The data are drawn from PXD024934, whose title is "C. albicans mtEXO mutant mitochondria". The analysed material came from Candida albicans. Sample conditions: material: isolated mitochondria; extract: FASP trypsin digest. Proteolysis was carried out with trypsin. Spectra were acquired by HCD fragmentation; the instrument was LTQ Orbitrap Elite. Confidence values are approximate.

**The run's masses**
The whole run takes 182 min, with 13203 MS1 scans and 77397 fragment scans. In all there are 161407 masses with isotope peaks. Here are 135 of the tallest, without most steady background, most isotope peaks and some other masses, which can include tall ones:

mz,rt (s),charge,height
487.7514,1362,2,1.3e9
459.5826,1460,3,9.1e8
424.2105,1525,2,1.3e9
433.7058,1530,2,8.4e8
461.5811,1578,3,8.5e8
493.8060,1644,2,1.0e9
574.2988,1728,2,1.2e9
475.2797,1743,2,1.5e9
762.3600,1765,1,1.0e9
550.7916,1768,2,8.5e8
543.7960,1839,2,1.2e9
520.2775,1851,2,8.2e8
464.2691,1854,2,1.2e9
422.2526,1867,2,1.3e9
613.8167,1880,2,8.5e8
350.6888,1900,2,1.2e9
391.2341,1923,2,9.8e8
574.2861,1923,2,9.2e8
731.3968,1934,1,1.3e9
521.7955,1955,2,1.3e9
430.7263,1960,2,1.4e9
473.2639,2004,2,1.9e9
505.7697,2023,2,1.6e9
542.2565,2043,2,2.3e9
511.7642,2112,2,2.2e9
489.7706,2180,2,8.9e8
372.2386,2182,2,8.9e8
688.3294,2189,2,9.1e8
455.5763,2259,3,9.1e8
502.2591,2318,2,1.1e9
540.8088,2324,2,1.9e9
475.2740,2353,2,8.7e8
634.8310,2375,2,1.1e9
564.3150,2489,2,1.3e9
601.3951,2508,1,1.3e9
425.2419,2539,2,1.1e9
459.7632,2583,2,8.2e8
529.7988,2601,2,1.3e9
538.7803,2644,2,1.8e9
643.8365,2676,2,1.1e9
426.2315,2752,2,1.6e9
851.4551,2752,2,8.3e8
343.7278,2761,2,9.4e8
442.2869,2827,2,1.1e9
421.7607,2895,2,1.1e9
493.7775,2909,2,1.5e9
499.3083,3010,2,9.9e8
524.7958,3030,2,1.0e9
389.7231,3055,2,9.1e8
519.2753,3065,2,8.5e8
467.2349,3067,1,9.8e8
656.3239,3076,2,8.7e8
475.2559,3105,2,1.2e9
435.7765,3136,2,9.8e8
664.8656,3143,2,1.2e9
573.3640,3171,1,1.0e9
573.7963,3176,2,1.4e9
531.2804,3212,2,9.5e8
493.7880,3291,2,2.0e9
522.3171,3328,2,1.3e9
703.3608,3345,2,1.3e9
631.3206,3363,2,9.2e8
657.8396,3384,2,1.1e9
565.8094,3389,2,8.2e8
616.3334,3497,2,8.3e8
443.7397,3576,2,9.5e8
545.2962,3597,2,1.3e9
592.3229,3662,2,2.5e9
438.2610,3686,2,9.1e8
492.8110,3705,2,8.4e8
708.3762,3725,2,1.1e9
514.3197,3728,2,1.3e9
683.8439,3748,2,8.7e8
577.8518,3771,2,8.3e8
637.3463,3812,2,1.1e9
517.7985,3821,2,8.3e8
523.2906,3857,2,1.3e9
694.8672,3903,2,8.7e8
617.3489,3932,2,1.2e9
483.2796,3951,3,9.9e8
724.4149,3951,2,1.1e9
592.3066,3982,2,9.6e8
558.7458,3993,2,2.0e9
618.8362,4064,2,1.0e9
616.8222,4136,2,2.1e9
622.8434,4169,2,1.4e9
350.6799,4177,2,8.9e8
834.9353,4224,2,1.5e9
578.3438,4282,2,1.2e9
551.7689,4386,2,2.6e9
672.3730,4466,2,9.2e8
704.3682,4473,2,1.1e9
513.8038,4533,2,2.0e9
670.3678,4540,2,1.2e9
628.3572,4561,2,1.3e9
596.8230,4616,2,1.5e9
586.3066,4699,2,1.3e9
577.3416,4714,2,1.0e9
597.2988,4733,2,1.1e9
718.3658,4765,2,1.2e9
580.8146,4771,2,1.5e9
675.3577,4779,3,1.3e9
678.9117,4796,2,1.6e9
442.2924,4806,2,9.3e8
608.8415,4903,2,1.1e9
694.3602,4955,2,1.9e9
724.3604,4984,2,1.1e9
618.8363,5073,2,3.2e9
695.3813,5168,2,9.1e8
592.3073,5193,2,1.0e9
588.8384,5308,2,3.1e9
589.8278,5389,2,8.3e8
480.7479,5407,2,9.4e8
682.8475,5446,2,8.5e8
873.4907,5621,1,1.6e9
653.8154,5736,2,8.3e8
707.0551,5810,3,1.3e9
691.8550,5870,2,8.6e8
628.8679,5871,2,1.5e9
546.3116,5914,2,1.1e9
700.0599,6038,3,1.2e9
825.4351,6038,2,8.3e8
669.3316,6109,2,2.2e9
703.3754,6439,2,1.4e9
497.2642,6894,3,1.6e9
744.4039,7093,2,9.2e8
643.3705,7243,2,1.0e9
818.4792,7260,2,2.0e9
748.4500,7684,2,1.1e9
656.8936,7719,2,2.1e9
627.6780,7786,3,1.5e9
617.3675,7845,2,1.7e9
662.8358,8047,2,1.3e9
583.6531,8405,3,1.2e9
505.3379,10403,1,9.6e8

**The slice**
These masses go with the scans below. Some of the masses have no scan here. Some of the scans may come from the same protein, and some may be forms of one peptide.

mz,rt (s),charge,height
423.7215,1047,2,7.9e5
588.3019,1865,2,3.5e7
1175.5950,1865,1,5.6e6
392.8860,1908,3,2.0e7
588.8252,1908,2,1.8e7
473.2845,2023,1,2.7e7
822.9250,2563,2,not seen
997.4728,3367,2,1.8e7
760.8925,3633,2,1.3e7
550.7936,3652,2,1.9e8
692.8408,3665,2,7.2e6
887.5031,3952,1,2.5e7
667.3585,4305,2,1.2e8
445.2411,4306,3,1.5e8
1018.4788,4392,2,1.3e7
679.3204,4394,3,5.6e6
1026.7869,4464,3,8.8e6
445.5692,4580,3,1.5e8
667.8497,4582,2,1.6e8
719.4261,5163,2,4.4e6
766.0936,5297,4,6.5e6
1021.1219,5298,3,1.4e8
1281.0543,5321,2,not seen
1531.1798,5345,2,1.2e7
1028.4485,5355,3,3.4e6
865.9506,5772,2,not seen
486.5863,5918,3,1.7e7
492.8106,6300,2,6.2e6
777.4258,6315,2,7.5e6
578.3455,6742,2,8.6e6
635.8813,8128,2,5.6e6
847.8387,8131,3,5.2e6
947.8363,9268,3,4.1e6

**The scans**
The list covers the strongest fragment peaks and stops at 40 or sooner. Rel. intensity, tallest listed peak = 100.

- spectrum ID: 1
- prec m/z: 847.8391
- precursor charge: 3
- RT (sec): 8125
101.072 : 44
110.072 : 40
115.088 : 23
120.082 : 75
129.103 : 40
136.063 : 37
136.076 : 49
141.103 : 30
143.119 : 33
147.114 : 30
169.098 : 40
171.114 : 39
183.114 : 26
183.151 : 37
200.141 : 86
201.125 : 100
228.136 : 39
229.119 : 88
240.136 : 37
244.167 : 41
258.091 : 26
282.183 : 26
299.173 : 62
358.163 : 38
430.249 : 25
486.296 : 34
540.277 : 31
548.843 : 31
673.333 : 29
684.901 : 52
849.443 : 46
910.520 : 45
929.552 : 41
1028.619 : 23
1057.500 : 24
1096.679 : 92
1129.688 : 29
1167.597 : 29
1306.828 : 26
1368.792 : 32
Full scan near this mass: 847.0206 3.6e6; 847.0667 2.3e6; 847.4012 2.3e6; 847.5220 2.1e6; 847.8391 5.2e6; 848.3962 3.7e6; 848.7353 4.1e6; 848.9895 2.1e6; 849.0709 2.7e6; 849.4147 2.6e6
Top hit: LSQGIVIPAYVIATSDREIRVLK (confidence 20%) / AVQLPVSIPFHSEILKPVVPELK selected as M+1 (confidence 20%)
More than one peptide fits the precursor and some of the fragments.
Explained peaks for the first candidate: 101.072 -> Q immonium | 129.103 -> y1-H2O | 136.076 -> Y immonium | 147.114 -> y1 | 183.114 -> b2-H2O | 201.125 -> b2 | 1028.619 -> y8

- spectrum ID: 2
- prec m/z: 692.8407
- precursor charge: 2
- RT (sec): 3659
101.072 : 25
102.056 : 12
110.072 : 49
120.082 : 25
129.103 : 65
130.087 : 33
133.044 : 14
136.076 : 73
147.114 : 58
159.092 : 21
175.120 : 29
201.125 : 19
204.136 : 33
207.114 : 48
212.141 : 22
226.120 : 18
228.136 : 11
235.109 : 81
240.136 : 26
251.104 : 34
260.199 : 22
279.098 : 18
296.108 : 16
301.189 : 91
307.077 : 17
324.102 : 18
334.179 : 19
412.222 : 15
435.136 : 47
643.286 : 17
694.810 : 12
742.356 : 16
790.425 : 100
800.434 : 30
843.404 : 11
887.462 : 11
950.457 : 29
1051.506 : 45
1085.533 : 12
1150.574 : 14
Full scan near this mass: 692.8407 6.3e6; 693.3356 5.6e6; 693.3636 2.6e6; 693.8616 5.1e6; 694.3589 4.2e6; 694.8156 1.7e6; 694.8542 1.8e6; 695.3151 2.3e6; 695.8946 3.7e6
Top hit: YAVTC(cam)PGQGLYR (confidence 90%)
Explained peaks: 101.072 -> Q immonium | 133.044 -> C(cam) immonium | 136.076 -> Y immonium | 175.120 -> y1 | 207.114 -> a2 | 235.109 -> b2 | 334.179 -> b3 | 790.425 -> y7 | 950.457 -> y8 | 1051.506 -> y9 | 1150.574 -> y10
Looks chimeric with: DYLNHVTIEPGK/2 at m/z 693.36, with 147.114 -> y1 | 204.136 -> y2 | 279.098 -> b2 | 301.189 -> y3 | 643.286 -> b5 | 742.356 -> b6 | 843.404 -> b7 | 1085.533 -> b9

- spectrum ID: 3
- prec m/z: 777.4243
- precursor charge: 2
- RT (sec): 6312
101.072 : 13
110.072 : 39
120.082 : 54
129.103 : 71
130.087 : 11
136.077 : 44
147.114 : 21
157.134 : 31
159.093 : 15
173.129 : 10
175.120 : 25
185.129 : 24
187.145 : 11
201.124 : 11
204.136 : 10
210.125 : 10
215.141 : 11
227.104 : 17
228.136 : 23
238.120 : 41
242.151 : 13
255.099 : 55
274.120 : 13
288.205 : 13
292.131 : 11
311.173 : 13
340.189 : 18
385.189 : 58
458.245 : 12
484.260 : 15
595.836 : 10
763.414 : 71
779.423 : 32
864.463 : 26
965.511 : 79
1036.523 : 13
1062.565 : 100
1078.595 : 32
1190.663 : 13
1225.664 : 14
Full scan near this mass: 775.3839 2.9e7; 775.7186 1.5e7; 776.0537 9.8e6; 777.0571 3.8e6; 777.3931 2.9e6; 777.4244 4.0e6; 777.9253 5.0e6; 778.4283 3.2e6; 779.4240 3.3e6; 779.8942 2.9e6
Top hit: ALGSFITTPGSAIYR (confidence 99%)
Explained peaks: 120.082 -> F immonium | 136.077 -> Y immonium | 157.134 -> a2 | 175.120 -> y1 | 185.129 -> b2 | 242.151 -> b3 | 274.120 -> internal-GSF-H2O | 292.131 -> internal-GSF | 311.173 -> b4-H2O | 458.245 -> b5-H2O | 763.414 -> y7 | 864.463 -> y8 | 965.511 -> y9 | 1078.595 -> y10 | 1225.664 -> y11

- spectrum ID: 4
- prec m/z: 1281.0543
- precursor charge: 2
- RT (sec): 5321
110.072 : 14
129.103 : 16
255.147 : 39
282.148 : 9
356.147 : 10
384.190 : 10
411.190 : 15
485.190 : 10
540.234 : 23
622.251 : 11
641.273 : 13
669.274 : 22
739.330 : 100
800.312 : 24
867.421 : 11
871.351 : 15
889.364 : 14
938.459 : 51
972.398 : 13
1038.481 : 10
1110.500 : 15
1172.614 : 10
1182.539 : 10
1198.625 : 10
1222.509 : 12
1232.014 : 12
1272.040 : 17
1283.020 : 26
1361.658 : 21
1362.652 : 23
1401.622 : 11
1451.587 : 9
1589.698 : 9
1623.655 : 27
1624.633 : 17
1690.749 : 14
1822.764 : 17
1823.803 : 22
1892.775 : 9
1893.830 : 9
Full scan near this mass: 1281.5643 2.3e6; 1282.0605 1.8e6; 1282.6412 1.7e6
Top hit: PPSEEEMATSTGYAGDAKPEEEHV (confidence 99%)
Explained peaks: 110.072 -> H immonium | 255.147 -> y2 | 282.148 -> b3 | 356.147 -> internal-PEE | 384.190 -> y3 | 411.190 -> b4 | 485.190 -> internal-PEEE | 540.234 -> b5 | 622.251 -> internal-PEEEH | 669.274 -> b6 | 739.330 -> y6 | 800.312 -> b7 | 867.421 -> y7 | 871.351 -> b8 | 938.459 -> y8 | 972.398 -> b9 | 1110.500 -> y10 | 1222.509 -> b23++ | 1272.040 -> prec-H2O++ | 1401.622 -> y13 | 1451.587 -> b14 | 1589.698 -> y15 | 1623.655 -> b16 | 1690.749 -> y16 | 1822.764 -> b18

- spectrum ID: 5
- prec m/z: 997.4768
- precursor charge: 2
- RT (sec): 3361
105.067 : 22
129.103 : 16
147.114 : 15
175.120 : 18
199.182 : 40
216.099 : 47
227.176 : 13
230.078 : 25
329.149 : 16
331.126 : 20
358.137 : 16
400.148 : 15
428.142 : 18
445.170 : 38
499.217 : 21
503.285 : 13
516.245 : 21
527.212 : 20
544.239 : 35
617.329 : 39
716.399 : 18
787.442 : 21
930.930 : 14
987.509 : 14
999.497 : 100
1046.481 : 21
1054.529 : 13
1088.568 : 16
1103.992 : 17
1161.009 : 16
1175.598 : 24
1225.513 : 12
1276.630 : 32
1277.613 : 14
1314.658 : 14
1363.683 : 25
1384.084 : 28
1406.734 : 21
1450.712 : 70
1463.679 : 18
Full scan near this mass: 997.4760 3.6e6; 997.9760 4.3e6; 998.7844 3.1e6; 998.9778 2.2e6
Top hit: SQDNVSSTSTAEAVNNEIK (confidence 99%)
Explained peaks: 129.103 -> y1-H2O | 147.114 -> y1 | 216.099 -> b2 | 230.078 -> internal-DN | 329.149 -> internal-DNV | 331.126 -> b3 | 358.137 -> internal-QDN | 428.142 -> b4-NH3 | 445.170 -> b4 | 503.285 -> y4 | 516.245 -> a5 | 527.212 -> b5-NH3 | 544.239 -> b5 | 617.329 -> y5 | 716.399 -> y6 | 787.442 -> y7 | 987.509 -> y9 | 1088.568 -> y10 | 1175.598 -> y11 | 1363.683 -> y13 | 1450.712 -> y14

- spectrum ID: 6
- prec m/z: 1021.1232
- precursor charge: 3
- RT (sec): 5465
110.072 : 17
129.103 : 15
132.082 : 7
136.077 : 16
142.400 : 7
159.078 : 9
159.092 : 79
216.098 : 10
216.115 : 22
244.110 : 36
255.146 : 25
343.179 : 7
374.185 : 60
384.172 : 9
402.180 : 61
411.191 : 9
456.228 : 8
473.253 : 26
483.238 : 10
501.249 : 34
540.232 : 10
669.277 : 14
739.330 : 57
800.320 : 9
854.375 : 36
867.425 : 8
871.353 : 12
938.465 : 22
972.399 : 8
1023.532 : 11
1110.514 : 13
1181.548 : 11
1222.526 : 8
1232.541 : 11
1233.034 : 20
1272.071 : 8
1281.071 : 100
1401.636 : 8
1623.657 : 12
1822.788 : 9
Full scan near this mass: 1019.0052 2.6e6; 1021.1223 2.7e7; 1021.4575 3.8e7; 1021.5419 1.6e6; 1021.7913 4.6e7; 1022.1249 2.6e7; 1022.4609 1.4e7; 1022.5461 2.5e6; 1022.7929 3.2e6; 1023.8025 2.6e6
Compared with scan 4, this peptide measures about 500.25 Da heavier. Recurring here: that scan's y2, y6, y7, y8, y10 and y13.
Top hit: SAGWVPPSEEEMATSTGYAGDAKPEEEHV (confidence 90%)
Explained peaks: 110.072 -> H immonium | 136.077 -> Y immonium | 159.078 -> b2 | 159.092 -> W immonium | 216.098 -> b3 | 216.115 -> internal-GW-CO | 244.110 -> internal-GW | 255.146 -> y2 | 343.179 -> internal-GWV | 374.185 -> a4 | 384.172 -> b4-H2O | 402.180 -> b4 | 411.191 -> internal-PPSE | 473.253 -> a5 | 483.238 -> b5-H2O | 501.249 -> b5 | 540.232 -> internal-PPSEE | 669.277 -> internal-PPSEEE | 739.330 -> y6 | 867.425 -> y7 | 938.465 -> y8 | 1110.514 -> y10 | 1181.548 -> y11 | 1232.541 -> y23++ | 1233.034 -> y23++ iso1 | 1281.071 -> y24++ | 1401.636 -> y13

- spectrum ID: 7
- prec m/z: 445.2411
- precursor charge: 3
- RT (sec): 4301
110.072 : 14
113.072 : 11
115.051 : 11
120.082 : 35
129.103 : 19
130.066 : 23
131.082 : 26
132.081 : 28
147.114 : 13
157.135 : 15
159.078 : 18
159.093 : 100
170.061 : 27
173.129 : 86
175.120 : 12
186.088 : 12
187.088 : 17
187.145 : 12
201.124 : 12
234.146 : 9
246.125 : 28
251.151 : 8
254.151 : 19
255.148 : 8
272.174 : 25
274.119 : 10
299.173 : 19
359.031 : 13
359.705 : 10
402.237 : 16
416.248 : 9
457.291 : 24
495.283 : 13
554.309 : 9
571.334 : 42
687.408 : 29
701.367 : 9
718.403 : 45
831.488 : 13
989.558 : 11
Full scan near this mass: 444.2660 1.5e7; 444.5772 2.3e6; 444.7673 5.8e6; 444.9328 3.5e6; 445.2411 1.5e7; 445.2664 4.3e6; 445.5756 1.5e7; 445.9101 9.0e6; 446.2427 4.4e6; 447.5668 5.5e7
Top hit: ASWGTLFNGKPR (confidence 99%)
Explained peaks: 120.082 -> F immonium | 131.082 -> a2 | 159.078 -> b2 | 159.093 -> W immonium | 175.120 -> y1 | 246.125 -> internal-SW-CO | 255.148 -> y2-NH3 | 272.174 -> y2 | 274.119 -> internal-SW | 359.705 -> y6++ | 416.248 -> y7++ | 457.291 -> y4 | 495.283 -> y9++ | 554.309 -> y5-NH3 | 571.334 -> y5 | 718.403 -> y6 | 831.488 -> y7 | 989.558 -> y9

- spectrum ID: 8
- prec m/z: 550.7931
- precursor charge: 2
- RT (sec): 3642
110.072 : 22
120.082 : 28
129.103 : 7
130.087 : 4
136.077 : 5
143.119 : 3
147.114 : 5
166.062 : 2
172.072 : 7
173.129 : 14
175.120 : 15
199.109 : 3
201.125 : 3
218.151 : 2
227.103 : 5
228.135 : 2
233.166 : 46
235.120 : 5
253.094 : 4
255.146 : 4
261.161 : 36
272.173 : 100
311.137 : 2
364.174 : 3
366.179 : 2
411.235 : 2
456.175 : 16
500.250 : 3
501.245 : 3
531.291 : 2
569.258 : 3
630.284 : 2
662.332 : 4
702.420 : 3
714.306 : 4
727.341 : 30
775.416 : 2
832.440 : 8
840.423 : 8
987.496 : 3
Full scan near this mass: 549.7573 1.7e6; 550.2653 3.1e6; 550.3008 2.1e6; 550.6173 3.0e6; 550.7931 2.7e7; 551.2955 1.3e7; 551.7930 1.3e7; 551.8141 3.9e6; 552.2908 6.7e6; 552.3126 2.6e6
Top hit: IFNPSNPPSK (confidence 40%)
Explained peaks: 120.082 -> F immonium | 129.103 -> y1-H2O | 130.087 -> y1-NH3 | 147.114 -> y1 | 233.166 -> a2 | 261.161 -> b2 | 840.423 -> y8 | 987.496 -> y9

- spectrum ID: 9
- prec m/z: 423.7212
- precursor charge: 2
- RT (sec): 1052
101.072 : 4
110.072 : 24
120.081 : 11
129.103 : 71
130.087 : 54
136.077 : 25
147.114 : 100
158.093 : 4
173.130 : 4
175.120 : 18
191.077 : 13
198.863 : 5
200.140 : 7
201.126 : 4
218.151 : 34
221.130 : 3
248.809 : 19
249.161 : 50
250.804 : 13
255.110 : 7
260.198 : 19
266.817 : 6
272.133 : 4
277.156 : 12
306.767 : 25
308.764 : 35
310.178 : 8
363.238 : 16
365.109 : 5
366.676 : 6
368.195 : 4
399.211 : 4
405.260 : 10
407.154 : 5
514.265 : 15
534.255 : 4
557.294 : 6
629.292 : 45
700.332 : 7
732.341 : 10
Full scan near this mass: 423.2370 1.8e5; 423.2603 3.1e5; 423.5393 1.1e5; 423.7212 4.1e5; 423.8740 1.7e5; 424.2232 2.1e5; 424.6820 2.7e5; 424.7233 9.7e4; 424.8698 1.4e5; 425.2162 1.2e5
Top hit: DRIEDAK (confidence 95%)
Explained peaks: 129.103 -> y1-H2O | 130.087 -> y1-NH3 | 147.114 -> y1 | 200.140 -> y2-H2O | 201.126 -> y2-NH3 | 218.151 -> y2 | 255.110 -> b2-NH3 | 272.133 -> b2 | 368.195 -> b3-NH3 | 514.265 -> b4 | 557.294 -> y5-H2O | 629.292 -> b5 | 700.332 -> b6

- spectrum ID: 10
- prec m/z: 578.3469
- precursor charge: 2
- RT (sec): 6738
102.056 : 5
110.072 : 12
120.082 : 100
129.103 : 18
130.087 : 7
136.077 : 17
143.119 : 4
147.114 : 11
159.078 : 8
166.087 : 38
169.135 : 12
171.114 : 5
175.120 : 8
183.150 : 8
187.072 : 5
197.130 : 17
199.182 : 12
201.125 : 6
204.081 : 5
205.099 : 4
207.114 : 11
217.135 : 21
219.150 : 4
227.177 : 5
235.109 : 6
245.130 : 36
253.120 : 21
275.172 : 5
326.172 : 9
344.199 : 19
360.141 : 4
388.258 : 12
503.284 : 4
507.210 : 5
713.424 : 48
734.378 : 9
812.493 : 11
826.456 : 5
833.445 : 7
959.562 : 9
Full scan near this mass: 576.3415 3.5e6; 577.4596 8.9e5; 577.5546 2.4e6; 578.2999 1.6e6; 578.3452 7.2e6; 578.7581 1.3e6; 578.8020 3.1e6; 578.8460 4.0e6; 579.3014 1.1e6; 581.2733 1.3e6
Top hit: VPFVPLDLGAK (confidence 99%)
Explained peaks: 120.082 -> F immonium | 129.103 -> y1-H2O | 130.087 -> y1-NH3 | 143.119 -> internal-LG-CO | 147.114 -> y1 | 169.135 -> a2 | 171.114 -> internal-LG | 197.130 -> b2 | 201.125 -> y2-NH3 | 217.135 -> internal-PF-CO | 245.130 -> internal-PF | 275.172 -> y3 | 326.172 -> internal-PLD | 344.199 -> b3 | 388.258 -> y4 | 503.284 -> y5 | 713.424 -> y7 | 812.493 -> y8 | 959.562 -> y9

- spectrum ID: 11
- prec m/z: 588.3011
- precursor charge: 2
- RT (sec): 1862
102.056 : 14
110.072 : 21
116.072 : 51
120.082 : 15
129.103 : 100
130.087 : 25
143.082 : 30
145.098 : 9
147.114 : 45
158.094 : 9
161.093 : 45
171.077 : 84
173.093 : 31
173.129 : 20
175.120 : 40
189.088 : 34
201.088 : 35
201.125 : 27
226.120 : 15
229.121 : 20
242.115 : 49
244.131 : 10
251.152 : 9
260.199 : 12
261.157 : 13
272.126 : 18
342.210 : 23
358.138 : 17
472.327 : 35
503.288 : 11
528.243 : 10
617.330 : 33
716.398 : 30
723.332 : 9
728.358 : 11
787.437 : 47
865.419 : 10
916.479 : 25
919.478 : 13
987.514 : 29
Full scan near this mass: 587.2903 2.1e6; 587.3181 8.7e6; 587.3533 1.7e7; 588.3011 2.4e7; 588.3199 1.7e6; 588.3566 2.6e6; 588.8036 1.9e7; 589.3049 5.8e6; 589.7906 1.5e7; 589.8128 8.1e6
Against scan 5, the neutral mass is about 818.35 Da lighter. The peaks in common include that scan's y1, y4, y5, y6, y7 and y9.
Top hit: STAEAVNNEIK (confidence 99%)
Explained peaks: 102.056 -> E immonium | 129.103 -> y1-H2O | 130.087 -> y1-NH3 | 145.098 -> internal-TA-CO | 147.114 -> y1 | 161.093 -> a2 | 171.077 -> b2-H2O | 173.093 -> internal-TA | 189.088 -> b2 | 201.088 -> internal-AE | 242.115 -> b3-H2O | 260.199 -> y2 | 272.126 -> internal-AEA | 358.138 -> internal-NNE | 503.288 -> y4 | 617.330 -> y5 | 716.398 -> y6 | 787.437 -> y7 | 916.479 -> y8 | 987.514 -> y9

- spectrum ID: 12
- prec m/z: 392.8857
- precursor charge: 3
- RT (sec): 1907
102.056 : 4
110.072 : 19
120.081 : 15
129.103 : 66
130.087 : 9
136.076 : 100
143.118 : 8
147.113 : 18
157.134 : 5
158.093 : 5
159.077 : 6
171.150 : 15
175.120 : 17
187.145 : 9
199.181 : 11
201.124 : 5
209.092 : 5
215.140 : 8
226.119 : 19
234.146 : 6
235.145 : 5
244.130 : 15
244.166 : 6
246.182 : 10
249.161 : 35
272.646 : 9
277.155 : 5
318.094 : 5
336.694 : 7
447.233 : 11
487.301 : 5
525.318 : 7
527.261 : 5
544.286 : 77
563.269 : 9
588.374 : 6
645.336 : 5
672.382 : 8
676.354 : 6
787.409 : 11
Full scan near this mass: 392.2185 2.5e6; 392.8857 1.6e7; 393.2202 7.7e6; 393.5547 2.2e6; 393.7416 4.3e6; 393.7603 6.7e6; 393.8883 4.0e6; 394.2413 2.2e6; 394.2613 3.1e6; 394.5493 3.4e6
Top hit: LYIDKPGGASR (confidence 99%)
Explained peaks: 136.076 -> Y immonium | 158.093 -> y1-NH3 | 159.077 -> internal-AS | 175.120 -> y1 | 244.130 -> internal-DK | 249.161 -> a2 | 272.646 -> y6++ | 277.155 -> b2 | 336.694 -> y7++ | 447.233 -> y5 | 527.261 -> y6-NH3 | 544.286 -> y6 | 672.382 -> y7 | 787.409 -> y8

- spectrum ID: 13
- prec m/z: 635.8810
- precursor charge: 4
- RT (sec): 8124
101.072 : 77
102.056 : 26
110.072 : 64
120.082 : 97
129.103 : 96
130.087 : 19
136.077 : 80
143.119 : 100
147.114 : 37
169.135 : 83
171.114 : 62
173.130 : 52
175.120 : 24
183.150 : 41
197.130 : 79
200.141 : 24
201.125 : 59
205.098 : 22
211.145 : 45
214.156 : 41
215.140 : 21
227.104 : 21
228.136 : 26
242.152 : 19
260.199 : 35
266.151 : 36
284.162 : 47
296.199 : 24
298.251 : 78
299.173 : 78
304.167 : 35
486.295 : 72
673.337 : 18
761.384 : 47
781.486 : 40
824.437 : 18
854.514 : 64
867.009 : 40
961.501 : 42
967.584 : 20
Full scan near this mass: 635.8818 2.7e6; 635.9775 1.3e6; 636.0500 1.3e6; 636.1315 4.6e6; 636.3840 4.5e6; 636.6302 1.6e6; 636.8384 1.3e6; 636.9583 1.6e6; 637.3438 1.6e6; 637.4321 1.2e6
Top hit: AVQLPVSIPFHSEILKPVVPELK (confidence 90%)
Explained peaks: 101.072 -> Q immonium | 102.056 -> E immonium | 110.072 -> H immonium | 120.082 -> F immonium | 129.103 -> y1-H2O | 130.087 -> y1-NH3 | 143.119 -> a2 | 147.114 -> y1 | 171.114 -> b2 | 260.199 -> y2 | 266.151 -> internal-PVS-H2O | 284.162 -> internal-PVS | 296.199 -> internal-PVV | 299.173 -> b3 | 486.295 -> y4 | 781.486 -> y7 | 867.009 -> y15++

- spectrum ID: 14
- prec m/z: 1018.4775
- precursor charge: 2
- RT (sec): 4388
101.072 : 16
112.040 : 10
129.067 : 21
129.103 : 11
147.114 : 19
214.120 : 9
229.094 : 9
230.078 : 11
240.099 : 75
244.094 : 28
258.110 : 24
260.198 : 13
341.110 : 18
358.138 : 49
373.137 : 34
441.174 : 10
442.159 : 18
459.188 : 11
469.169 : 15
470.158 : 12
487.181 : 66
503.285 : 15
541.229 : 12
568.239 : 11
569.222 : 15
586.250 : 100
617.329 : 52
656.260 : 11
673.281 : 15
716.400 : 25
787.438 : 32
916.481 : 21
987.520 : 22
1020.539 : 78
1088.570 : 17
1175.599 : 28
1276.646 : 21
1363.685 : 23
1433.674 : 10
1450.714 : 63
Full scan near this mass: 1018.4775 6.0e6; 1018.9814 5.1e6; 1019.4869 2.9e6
Relative to scan 5, the neutral mass is about 42.00 Da heavier. The peaks in common include that scan's y5, y6, y7, y9, y10, y11, y13 and y14. Moved by the same mass: scan 5's b3 to 373.137, b4 to 487.181, b5 to 586.250.
Top hit: (ac)-SQDNVSSTSTAEAVNNEIK (confidence 99%)
Explained peaks: 101.072 -> Q immonium | 129.103 -> y1-H2O | 147.114 -> y1 | 214.120 -> internal-NV | 229.094 -> internal-NN | 230.078 -> internal-DN | 240.099 -> b2-H2O | 244.094 -> internal-QD | 258.110 -> b2 | 260.198 -> y2 | 358.138 -> internal-QDN | 373.137 -> b3 | 459.188 -> a4 | 469.169 -> b4-H2O | 470.158 -> b4-NH3 | 487.181 -> b4 | 503.285 -> y4 | 568.239 -> b5-H2O | 569.222 -> b5-NH3 | 586.250 -> b5 | 617.329 -> y5 | 656.260 -> b6-NH3 | 673.281 -> b6 | 716.400 -> y6 | 787.438 -> y7 | 916.481 -> y8 | 987.520 -> y9 | 1088.570 -> y10 | 1175.599 -> y11 | 1276.646 -> y12 | 1363.685 -> y13 | 1433.674 -> y14-NH3 | 1450.714 -> y14

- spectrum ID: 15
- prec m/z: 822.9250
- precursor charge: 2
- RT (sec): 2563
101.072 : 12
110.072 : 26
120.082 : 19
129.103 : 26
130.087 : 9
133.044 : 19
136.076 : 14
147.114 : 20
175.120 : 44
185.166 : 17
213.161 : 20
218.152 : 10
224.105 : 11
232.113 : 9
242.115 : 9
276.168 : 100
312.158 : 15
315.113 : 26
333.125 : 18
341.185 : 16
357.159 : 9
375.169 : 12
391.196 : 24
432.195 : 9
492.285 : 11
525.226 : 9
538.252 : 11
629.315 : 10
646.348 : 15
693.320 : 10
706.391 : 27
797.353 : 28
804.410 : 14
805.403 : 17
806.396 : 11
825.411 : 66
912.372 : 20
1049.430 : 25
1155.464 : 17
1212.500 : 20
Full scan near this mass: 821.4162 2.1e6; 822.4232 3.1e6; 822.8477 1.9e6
Top hit: VLAQATNYHPSDVTK selected as M+1 (confidence 40%)
Explained peaks: 101.072 -> Q immonium | 110.072 -> H immonium | 129.103 -> y1-H2O | 130.087 -> y1-NH3 | 136.076 -> Y immonium | 147.114 -> y1 | 185.166 -> a2 | 213.161 -> b2 | 629.315 -> y6-NH3 | 646.348 -> y6

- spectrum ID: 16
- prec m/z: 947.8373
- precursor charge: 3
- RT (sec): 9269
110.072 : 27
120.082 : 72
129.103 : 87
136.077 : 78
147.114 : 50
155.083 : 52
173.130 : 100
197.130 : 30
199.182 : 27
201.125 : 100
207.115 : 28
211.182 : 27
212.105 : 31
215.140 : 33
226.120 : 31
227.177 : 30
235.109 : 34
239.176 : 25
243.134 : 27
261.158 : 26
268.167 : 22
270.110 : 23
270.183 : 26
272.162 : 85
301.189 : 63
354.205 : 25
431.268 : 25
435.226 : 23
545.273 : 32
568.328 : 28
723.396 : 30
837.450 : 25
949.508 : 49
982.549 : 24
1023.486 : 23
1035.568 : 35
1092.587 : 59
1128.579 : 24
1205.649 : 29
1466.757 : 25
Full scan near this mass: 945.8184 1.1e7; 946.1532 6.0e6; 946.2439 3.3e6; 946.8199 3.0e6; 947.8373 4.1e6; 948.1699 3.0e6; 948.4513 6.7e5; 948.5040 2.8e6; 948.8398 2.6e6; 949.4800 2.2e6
Top hit: SIAYLENSPVSTIFNLGPGEALHGINK (confidence 90%)
Explained peaks: 110.072 -> H immonium | 120.082 -> F immonium | 129.103 -> y1-H2O | 136.077 -> Y immonium | 147.114 -> y1 | 155.083 -> internal-GP | 173.130 -> a2 | 197.130 -> internal-PV | 201.125 -> b2 | 207.115 -> internal-AY-CO | 212.105 -> internal-GPG | 215.140 -> internal-TI | 235.109 -> internal-AY | 243.134 -> internal-LE | 261.158 -> y2 | 268.167 -> internal-LGP | 272.162 -> b3 | 431.268 -> y4 | 435.226 -> b4 | 568.328 -> y5 | 982.549 -> y19++ | 1035.568 -> y10 | 1092.587 -> y11

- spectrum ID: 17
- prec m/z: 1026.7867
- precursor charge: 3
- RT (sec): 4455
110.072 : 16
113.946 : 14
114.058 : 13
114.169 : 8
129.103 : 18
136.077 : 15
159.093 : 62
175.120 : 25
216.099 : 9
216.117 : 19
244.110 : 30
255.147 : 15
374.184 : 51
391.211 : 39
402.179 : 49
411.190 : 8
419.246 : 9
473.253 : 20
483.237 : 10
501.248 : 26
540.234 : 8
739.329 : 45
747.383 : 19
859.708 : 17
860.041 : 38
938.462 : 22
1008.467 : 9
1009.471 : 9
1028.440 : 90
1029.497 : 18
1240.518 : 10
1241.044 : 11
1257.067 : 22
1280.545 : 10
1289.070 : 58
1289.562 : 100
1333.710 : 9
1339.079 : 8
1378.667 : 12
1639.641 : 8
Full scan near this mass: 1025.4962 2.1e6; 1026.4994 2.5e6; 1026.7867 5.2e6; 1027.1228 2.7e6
Top hit: SAGWVPPSEEEM(ox)ATSTGYAGDAKPEEEHV selected as M+1 (confidence 90%)
Explained peaks: 110.072 -> H immonium | 136.077 -> Y immonium | 159.093 -> W immonium | 216.099 -> b3 | 255.147 -> y2 | 374.184 -> a4 | 402.179 -> b4 | 411.190 -> internal-PPSE | 473.253 -> a5 | 483.237 -> b5-H2O | 501.248 -> b5 | 540.234 -> internal-PPSEE | 739.329 -> y6 | 938.462 -> y8 | 1240.518 -> y23++ | 1280.545 -> y24-NH3++ | 1289.070 -> y24++ | 1289.562 -> y24++ iso1 | 1339.079 -> b26-NH3++

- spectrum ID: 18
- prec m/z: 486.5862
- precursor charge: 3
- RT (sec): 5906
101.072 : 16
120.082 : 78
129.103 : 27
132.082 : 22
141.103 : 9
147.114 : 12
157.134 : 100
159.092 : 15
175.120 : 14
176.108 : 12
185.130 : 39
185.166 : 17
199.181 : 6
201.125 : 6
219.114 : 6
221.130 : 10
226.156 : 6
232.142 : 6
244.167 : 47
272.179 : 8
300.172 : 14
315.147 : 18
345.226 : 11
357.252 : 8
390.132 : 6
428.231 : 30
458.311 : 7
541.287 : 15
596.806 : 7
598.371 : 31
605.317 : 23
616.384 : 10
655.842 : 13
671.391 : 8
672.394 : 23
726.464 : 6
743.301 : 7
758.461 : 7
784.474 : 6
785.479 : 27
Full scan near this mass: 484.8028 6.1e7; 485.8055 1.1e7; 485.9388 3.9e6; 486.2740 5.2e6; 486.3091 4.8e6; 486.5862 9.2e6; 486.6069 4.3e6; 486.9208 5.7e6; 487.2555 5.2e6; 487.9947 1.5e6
Top hit: no peptide assigned

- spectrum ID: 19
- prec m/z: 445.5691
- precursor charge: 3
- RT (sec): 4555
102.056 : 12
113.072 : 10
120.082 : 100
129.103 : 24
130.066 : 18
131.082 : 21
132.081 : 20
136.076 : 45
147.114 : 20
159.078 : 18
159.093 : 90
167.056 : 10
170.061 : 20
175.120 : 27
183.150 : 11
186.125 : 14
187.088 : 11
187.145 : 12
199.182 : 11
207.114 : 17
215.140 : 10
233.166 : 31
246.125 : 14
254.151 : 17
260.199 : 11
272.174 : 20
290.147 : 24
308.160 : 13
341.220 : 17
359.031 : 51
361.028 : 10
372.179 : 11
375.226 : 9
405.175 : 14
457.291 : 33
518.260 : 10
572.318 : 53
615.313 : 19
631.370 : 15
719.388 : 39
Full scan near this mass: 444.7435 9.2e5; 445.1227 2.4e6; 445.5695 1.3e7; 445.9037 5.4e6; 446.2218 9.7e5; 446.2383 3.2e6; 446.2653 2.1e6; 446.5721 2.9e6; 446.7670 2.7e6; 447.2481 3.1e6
Relative to scan 7, the neutral mass is about 0.98 Da heavier. Shared peaks include scan 7's b2, y1, y2 and y4. Shifted by that mass: scan 7's y5 to 572.318, y6 to 719.388.
Top hit: ASWGTLFN(deam)GKPR (confidence 99%)
Explained peaks: 120.082 -> F immonium | 131.082 -> a2 | 159.078 -> b2 | 159.093 -> W immonium | 175.120 -> y1 | 186.125 -> internal-GK | 187.145 -> internal-TL-CO | 215.140 -> internal-TL | 272.174 -> y2 | 457.291 -> y4 | 572.318 -> y5 | 719.388 -> y6

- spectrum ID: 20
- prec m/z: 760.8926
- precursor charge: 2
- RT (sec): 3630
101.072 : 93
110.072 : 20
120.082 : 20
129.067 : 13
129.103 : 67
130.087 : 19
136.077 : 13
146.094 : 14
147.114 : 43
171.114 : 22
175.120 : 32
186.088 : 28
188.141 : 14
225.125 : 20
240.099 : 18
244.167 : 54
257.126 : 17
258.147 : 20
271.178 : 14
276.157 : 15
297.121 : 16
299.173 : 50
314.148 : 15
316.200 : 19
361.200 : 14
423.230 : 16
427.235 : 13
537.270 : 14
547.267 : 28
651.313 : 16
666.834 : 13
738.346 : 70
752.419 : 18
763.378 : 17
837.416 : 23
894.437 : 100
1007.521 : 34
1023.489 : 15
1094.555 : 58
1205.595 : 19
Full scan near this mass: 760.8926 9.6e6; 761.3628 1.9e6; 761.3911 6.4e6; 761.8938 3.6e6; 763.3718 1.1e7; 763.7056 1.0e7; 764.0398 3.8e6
Top hit: LGQQSLGVSNNFEK (confidence 99%)
Explained peaks: 101.072 -> Q immonium | 120.082 -> F immonium | 129.103 -> y1-H2O | 130.087 -> y1-NH3 | 147.114 -> y1 | 171.114 -> b2 | 186.088 -> internal-GQ | 257.126 -> internal-QQ | 258.147 -> y2-H2O | 271.178 -> a3 | 276.157 -> y2 | 299.173 -> b3 | 314.148 -> internal-GQQ | 423.230 -> y3 | 427.235 -> b4 | 537.270 -> y4 | 651.313 -> y5 | 666.834 -> y12-H2O++ | 738.346 -> y6 | 837.416 -> y7 | 894.437 -> y8 | 1007.521 -> y9 | 1094.555 -> y10 | 1205.595 -> y11-NH3

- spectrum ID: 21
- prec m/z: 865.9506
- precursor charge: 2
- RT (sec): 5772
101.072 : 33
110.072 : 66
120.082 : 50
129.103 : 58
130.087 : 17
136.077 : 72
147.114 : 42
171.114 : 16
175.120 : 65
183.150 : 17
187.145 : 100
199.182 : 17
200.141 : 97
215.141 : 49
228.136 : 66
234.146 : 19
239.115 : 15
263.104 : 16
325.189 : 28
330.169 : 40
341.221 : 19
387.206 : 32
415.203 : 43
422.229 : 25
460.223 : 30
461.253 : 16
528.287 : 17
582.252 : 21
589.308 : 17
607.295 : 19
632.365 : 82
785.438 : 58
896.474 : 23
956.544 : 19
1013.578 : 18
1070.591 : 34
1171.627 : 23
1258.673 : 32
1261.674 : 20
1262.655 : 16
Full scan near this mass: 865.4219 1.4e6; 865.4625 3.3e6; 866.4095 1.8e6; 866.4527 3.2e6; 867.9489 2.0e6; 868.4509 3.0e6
Top hit: NILEANYQPVQWQK (confidence 90%)
Explained peaks: 101.072 -> Q immonium | 129.103 -> y1-H2O | 130.087 -> y1-NH3 | 136.077 -> Y immonium | 147.114 -> y1 | 200.141 -> a2 | 228.136 -> b2 | 325.189 -> internal-QPV | 341.221 -> b3 | 461.253 -> y3 | 589.308 -> y4 | 785.438 -> y6 | 896.474 -> y7-NH3

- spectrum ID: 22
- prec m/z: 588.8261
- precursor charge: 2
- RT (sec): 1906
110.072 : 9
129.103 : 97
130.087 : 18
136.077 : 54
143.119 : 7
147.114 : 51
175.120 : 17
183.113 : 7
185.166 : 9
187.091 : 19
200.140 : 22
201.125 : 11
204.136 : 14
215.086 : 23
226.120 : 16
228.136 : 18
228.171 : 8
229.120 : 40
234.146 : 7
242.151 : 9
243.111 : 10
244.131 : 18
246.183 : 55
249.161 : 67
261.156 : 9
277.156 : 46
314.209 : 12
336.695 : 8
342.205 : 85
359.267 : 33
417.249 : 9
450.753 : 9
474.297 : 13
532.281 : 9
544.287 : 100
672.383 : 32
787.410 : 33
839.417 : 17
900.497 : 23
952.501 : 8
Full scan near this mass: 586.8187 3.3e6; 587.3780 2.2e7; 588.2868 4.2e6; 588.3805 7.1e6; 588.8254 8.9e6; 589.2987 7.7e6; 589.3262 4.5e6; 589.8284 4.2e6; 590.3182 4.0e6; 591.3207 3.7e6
Same neutral mass as scan 12, at another charge and at about the same time. Recurring here: that scan's b2, y1, y6, y7, y7++ and y8.
Top hit: LYIDKPGGASR (confidence 99%)
Explained peaks: 136.077 -> Y immonium | 175.120 -> y1 | 249.161 -> a2 | 277.156 -> b2 | 336.695 -> y7++ | 450.753 -> y9++ | 532.281 -> y10++ | 544.287 -> y6 | 672.383 -> y7 | 787.410 -> y8 | 900.497 -> y9

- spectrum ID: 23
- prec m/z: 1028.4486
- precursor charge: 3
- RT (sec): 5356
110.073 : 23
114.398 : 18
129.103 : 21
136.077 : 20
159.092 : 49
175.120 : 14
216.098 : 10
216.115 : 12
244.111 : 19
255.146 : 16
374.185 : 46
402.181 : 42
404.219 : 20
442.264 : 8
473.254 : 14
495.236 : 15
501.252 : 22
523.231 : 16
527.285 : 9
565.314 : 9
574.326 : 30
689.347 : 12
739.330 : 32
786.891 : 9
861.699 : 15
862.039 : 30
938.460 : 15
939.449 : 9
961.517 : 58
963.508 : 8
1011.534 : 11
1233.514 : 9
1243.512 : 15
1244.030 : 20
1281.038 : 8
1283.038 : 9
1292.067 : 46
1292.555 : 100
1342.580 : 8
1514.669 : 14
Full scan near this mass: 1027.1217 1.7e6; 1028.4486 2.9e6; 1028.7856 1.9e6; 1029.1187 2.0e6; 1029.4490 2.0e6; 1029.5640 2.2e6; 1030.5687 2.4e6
Top hit: SAGWVPPSEEEMATSTGYAGDAKPEEEHV and a sodium ion in place of a proton (+21.982 Da), position not fixed by the fragments (confidence 40%)
Explained peaks: 110.073 -> H immonium | 136.077 -> Y immonium | 159.092 -> W immonium | 216.098 -> b3 | 255.146 -> y2 | 374.185 -> a4 | 402.181 -> b4 | 473.254 -> a5 | 501.252 -> b5 | 739.330 -> y6 | 938.460 -> y8 | 1243.512 -> y23++ | 1283.038 -> y24-H2O++ | 1292.067 -> y24++

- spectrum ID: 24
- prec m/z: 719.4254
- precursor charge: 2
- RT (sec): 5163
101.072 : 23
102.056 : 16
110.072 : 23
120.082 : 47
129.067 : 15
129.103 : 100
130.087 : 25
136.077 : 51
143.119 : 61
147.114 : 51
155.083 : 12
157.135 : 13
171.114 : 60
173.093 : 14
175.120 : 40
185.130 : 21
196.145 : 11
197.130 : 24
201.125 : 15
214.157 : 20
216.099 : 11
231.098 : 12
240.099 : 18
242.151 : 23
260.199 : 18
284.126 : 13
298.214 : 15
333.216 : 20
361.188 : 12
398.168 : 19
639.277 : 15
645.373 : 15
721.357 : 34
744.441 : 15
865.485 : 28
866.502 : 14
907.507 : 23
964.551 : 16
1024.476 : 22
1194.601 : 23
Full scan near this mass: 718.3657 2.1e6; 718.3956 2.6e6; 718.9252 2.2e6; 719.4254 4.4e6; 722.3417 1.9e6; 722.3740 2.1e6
Top hit: unidentified

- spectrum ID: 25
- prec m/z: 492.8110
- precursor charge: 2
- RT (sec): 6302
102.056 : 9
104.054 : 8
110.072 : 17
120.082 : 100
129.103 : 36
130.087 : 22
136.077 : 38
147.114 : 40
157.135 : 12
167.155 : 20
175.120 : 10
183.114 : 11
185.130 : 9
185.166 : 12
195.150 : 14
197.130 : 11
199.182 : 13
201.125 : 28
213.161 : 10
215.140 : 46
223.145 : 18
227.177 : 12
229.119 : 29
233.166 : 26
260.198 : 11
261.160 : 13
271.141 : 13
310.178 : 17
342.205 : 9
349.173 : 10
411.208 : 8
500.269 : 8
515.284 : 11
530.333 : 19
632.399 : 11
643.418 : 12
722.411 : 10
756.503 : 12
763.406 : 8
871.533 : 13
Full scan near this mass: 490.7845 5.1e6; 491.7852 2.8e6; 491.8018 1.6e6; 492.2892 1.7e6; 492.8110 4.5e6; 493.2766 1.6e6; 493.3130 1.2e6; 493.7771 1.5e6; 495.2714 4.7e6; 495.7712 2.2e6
Top hit: IDLIGNVLK (confidence 99%)
Explained peaks: 129.103 -> y1-H2O | 130.087 -> y1-NH3 | 147.114 -> y1 | 201.125 -> a2 | 229.119 -> b2 | 260.198 -> y2 | 271.141 -> internal-GNV | 342.205 -> b3 | 530.333 -> y5 | 643.418 -> y6 | 756.503 -> y7 | 871.533 -> y8

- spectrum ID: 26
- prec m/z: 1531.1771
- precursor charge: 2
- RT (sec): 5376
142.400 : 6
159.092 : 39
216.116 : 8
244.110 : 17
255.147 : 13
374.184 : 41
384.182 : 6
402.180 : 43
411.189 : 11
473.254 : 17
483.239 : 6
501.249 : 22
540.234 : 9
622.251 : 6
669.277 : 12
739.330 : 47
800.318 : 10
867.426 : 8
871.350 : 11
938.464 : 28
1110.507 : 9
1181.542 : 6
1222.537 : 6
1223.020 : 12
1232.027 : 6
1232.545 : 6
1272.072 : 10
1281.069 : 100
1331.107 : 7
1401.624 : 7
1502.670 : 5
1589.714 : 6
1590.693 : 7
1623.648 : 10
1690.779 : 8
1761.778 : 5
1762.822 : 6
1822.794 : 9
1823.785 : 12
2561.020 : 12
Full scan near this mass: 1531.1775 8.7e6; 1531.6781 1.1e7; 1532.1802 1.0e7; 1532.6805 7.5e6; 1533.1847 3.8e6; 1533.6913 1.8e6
Same neutral mass as scan 6, at another charge. Recurring here: that scan's y6, y7, y8, y10, y11, y13, y23++ and y24++.
Top hit: SAGWVPPSEEEMATSTGYAGDAKPEEEHV (confidence 99%)
Explained peaks: 159.092 -> W immonium | 216.116 -> internal-GW-CO | 244.110 -> internal-GW | 255.147 -> y2 | 374.184 -> a4 | 384.182 -> y3 | 402.180 -> b4 | 411.189 -> internal-PPSE | 473.254 -> a5 | 483.239 -> b5-H2O | 501.249 -> b5 | 540.234 -> internal-PPSEE | 622.251 -> internal-PEEEH | 669.277 -> internal-PPSEEE | 739.330 -> y6 | 867.426 -> y7 | 938.464 -> y8 | 1110.507 -> y10 | 1181.542 -> y11 | 1232.545 -> y23++ | 1272.072 -> y24-H2O++ | 1281.069 -> y24++ | 1401.624 -> y13 | 1502.670 -> y14 | 1589.714 -> y15 | 1690.779 -> y16 | 1761.778 -> y17

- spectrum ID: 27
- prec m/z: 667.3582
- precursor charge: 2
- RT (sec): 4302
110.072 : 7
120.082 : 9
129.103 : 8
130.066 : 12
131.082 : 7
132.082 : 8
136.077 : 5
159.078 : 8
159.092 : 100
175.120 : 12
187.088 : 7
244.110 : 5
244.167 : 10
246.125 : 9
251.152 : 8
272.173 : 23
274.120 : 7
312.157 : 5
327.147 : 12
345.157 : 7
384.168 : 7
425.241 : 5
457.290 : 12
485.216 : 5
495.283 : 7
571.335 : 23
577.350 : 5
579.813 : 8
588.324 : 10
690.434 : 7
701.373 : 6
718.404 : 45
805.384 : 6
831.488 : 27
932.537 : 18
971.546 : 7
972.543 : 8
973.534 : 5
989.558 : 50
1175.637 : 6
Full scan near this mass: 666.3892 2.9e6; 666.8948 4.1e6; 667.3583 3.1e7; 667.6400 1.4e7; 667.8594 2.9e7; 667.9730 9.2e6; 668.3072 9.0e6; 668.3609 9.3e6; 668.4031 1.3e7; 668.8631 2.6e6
The same neutral mass as scan 7, at another charge and at about the same time. The peaks in common include that scan's y1, y2, y4, y5, y6, y7, y9 and y9++.
Top hit: ASWGTLFNGKPR (confidence 99%)
Explained peaks: 120.082 -> F immonium | 131.082 -> a2 | 159.078 -> b2 | 159.092 -> W immonium | 175.120 -> y1 | 244.110 -> internal-WG | 246.125 -> internal-SW-CO | 272.173 -> y2 | 274.120 -> internal-SW | 327.147 -> b3-H2O | 345.157 -> b3 | 384.168 -> b4-H2O | 457.290 -> y4 | 485.216 -> b5-H2O | 495.283 -> y9++ | 571.335 -> y5 | 579.813 -> y10-NH3++ | 588.324 -> y10++ | 701.373 -> y6-NH3 | 718.404 -> y6 | 831.488 -> y7 | 932.537 -> y8 | 971.546 -> y9-H2O | 972.543 -> y9-H2O iso1 | 989.558 -> y9 | 1175.637 -> y10

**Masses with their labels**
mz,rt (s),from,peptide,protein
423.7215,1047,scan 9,DRIEDAK,HGT7
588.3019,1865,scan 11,STAEAVNNEIK,HGT7
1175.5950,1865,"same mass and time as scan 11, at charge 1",STAEAVNNEIK,HGT7
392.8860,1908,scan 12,LYIDKPGGASR,HGT7
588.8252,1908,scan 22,LYIDKPGGASR,HGT7
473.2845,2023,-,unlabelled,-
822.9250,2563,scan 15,VLAQATNYHPSDVTK selected as M+1 (only a guess),"Armadillo-like helical domain-containing protein (Q59M47), if the peptide is right"
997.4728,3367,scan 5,SQDNVSSTSTAEAVNNEIK,HGT7
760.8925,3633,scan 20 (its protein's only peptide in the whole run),LGQQSLGVSNNFEK,PUP3 (rests on one peptide)
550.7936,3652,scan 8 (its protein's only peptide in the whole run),IFNPSNPPSK (only a guess),"Fungal specific transcription factor domain family protein (A0A8H6BZ34), if the peptide is right (rests on one peptide)"
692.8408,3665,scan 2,YAVTC(cam)PGQGLYR,MCT1
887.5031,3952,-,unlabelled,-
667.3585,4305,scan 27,ASWGTLFNGKPR,HGT7
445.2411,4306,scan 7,ASWGTLFNGKPR,HGT7
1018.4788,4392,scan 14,(ac)-SQDNVSSTSTAEAVNNEIK,HGT7
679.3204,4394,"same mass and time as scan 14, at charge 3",(ac)-SQDNVSSTSTAEAVNNEIK,HGT7
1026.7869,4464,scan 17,SAGWVPPSEEEM(ox)ATSTGYAGDAKPEEEHV selected as M+1,HGT7
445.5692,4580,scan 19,ASWGTLFN(deam)GKPR,HGT7
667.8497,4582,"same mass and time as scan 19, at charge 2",ASWGTLFN(deam)GKPR,HGT7
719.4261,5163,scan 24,unlabelled,-
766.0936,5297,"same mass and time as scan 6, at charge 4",SAGWVPPSEEEMATSTGYAGDAKPEEEHV,HGT7
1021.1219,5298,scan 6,SAGWVPPSEEEMATSTGYAGDAKPEEEHV,HGT7
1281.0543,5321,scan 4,PPSEEEMATSTGYAGDAKPEEEHV,HGT7
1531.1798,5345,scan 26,SAGWVPPSEEEMATSTGYAGDAKPEEEHV,HGT7
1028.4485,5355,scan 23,SAGWVPPSEEEMATSTGYAGDAKPEEEHV with a sodium ion in place of a proton (+21.982 Da) (unlocalised) (only a guess),"HGT7, if the peptide is right"
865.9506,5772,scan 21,NILEANYQPVQWQK,MCT1
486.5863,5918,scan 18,unlabelled,-
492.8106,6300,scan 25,IDLIGNVLK,Armadillo-like helical domain-containing protein (Q59M47)
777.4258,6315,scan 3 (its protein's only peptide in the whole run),ALGSFITTPGSAIYR,MSB2 (rests on one peptide)
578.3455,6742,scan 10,VPFVPLDLGAK,Armadillo-like helical domain-containing protein (Q59M47)
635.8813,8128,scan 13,AVQLPVSIPFHSEILKPVVPELK,MCT1
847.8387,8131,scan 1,LSQGIVIPAYVIATSDREIRVLK (only a guess),-
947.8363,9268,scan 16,SIAYLENSPVSTIFNLGPGEALHGINK,MCT1

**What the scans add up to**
- Scans 2, 13, 16 and 21: 4 peptides of [acyl-carrier-protein] S-malonyltransferase (MCT1, A0A1D8PT17). These scans cover residues 20-31, 216-238 and 270-310 of its 341 residues.
- Scans 4, 5, 6, 7, 9, 11, 12, 14, 17, 19, 22, 26 and 27: 7 peptides of Hgt7p (HGT7, A0A1D8PG81). These scans cover residues 2-20, 248-254, 290-301, 393-403 and 518-546 of its 546 residues. Scan 23 may belong here too.
- Scans 10 and 25: 2 peptides of Armadillo-like helical domain-containing protein (CAALFM_CR05500CA, Q59M47). These scans cover residues 181-189 and 602-612 of its 878 residues. Scan 15 may belong here too.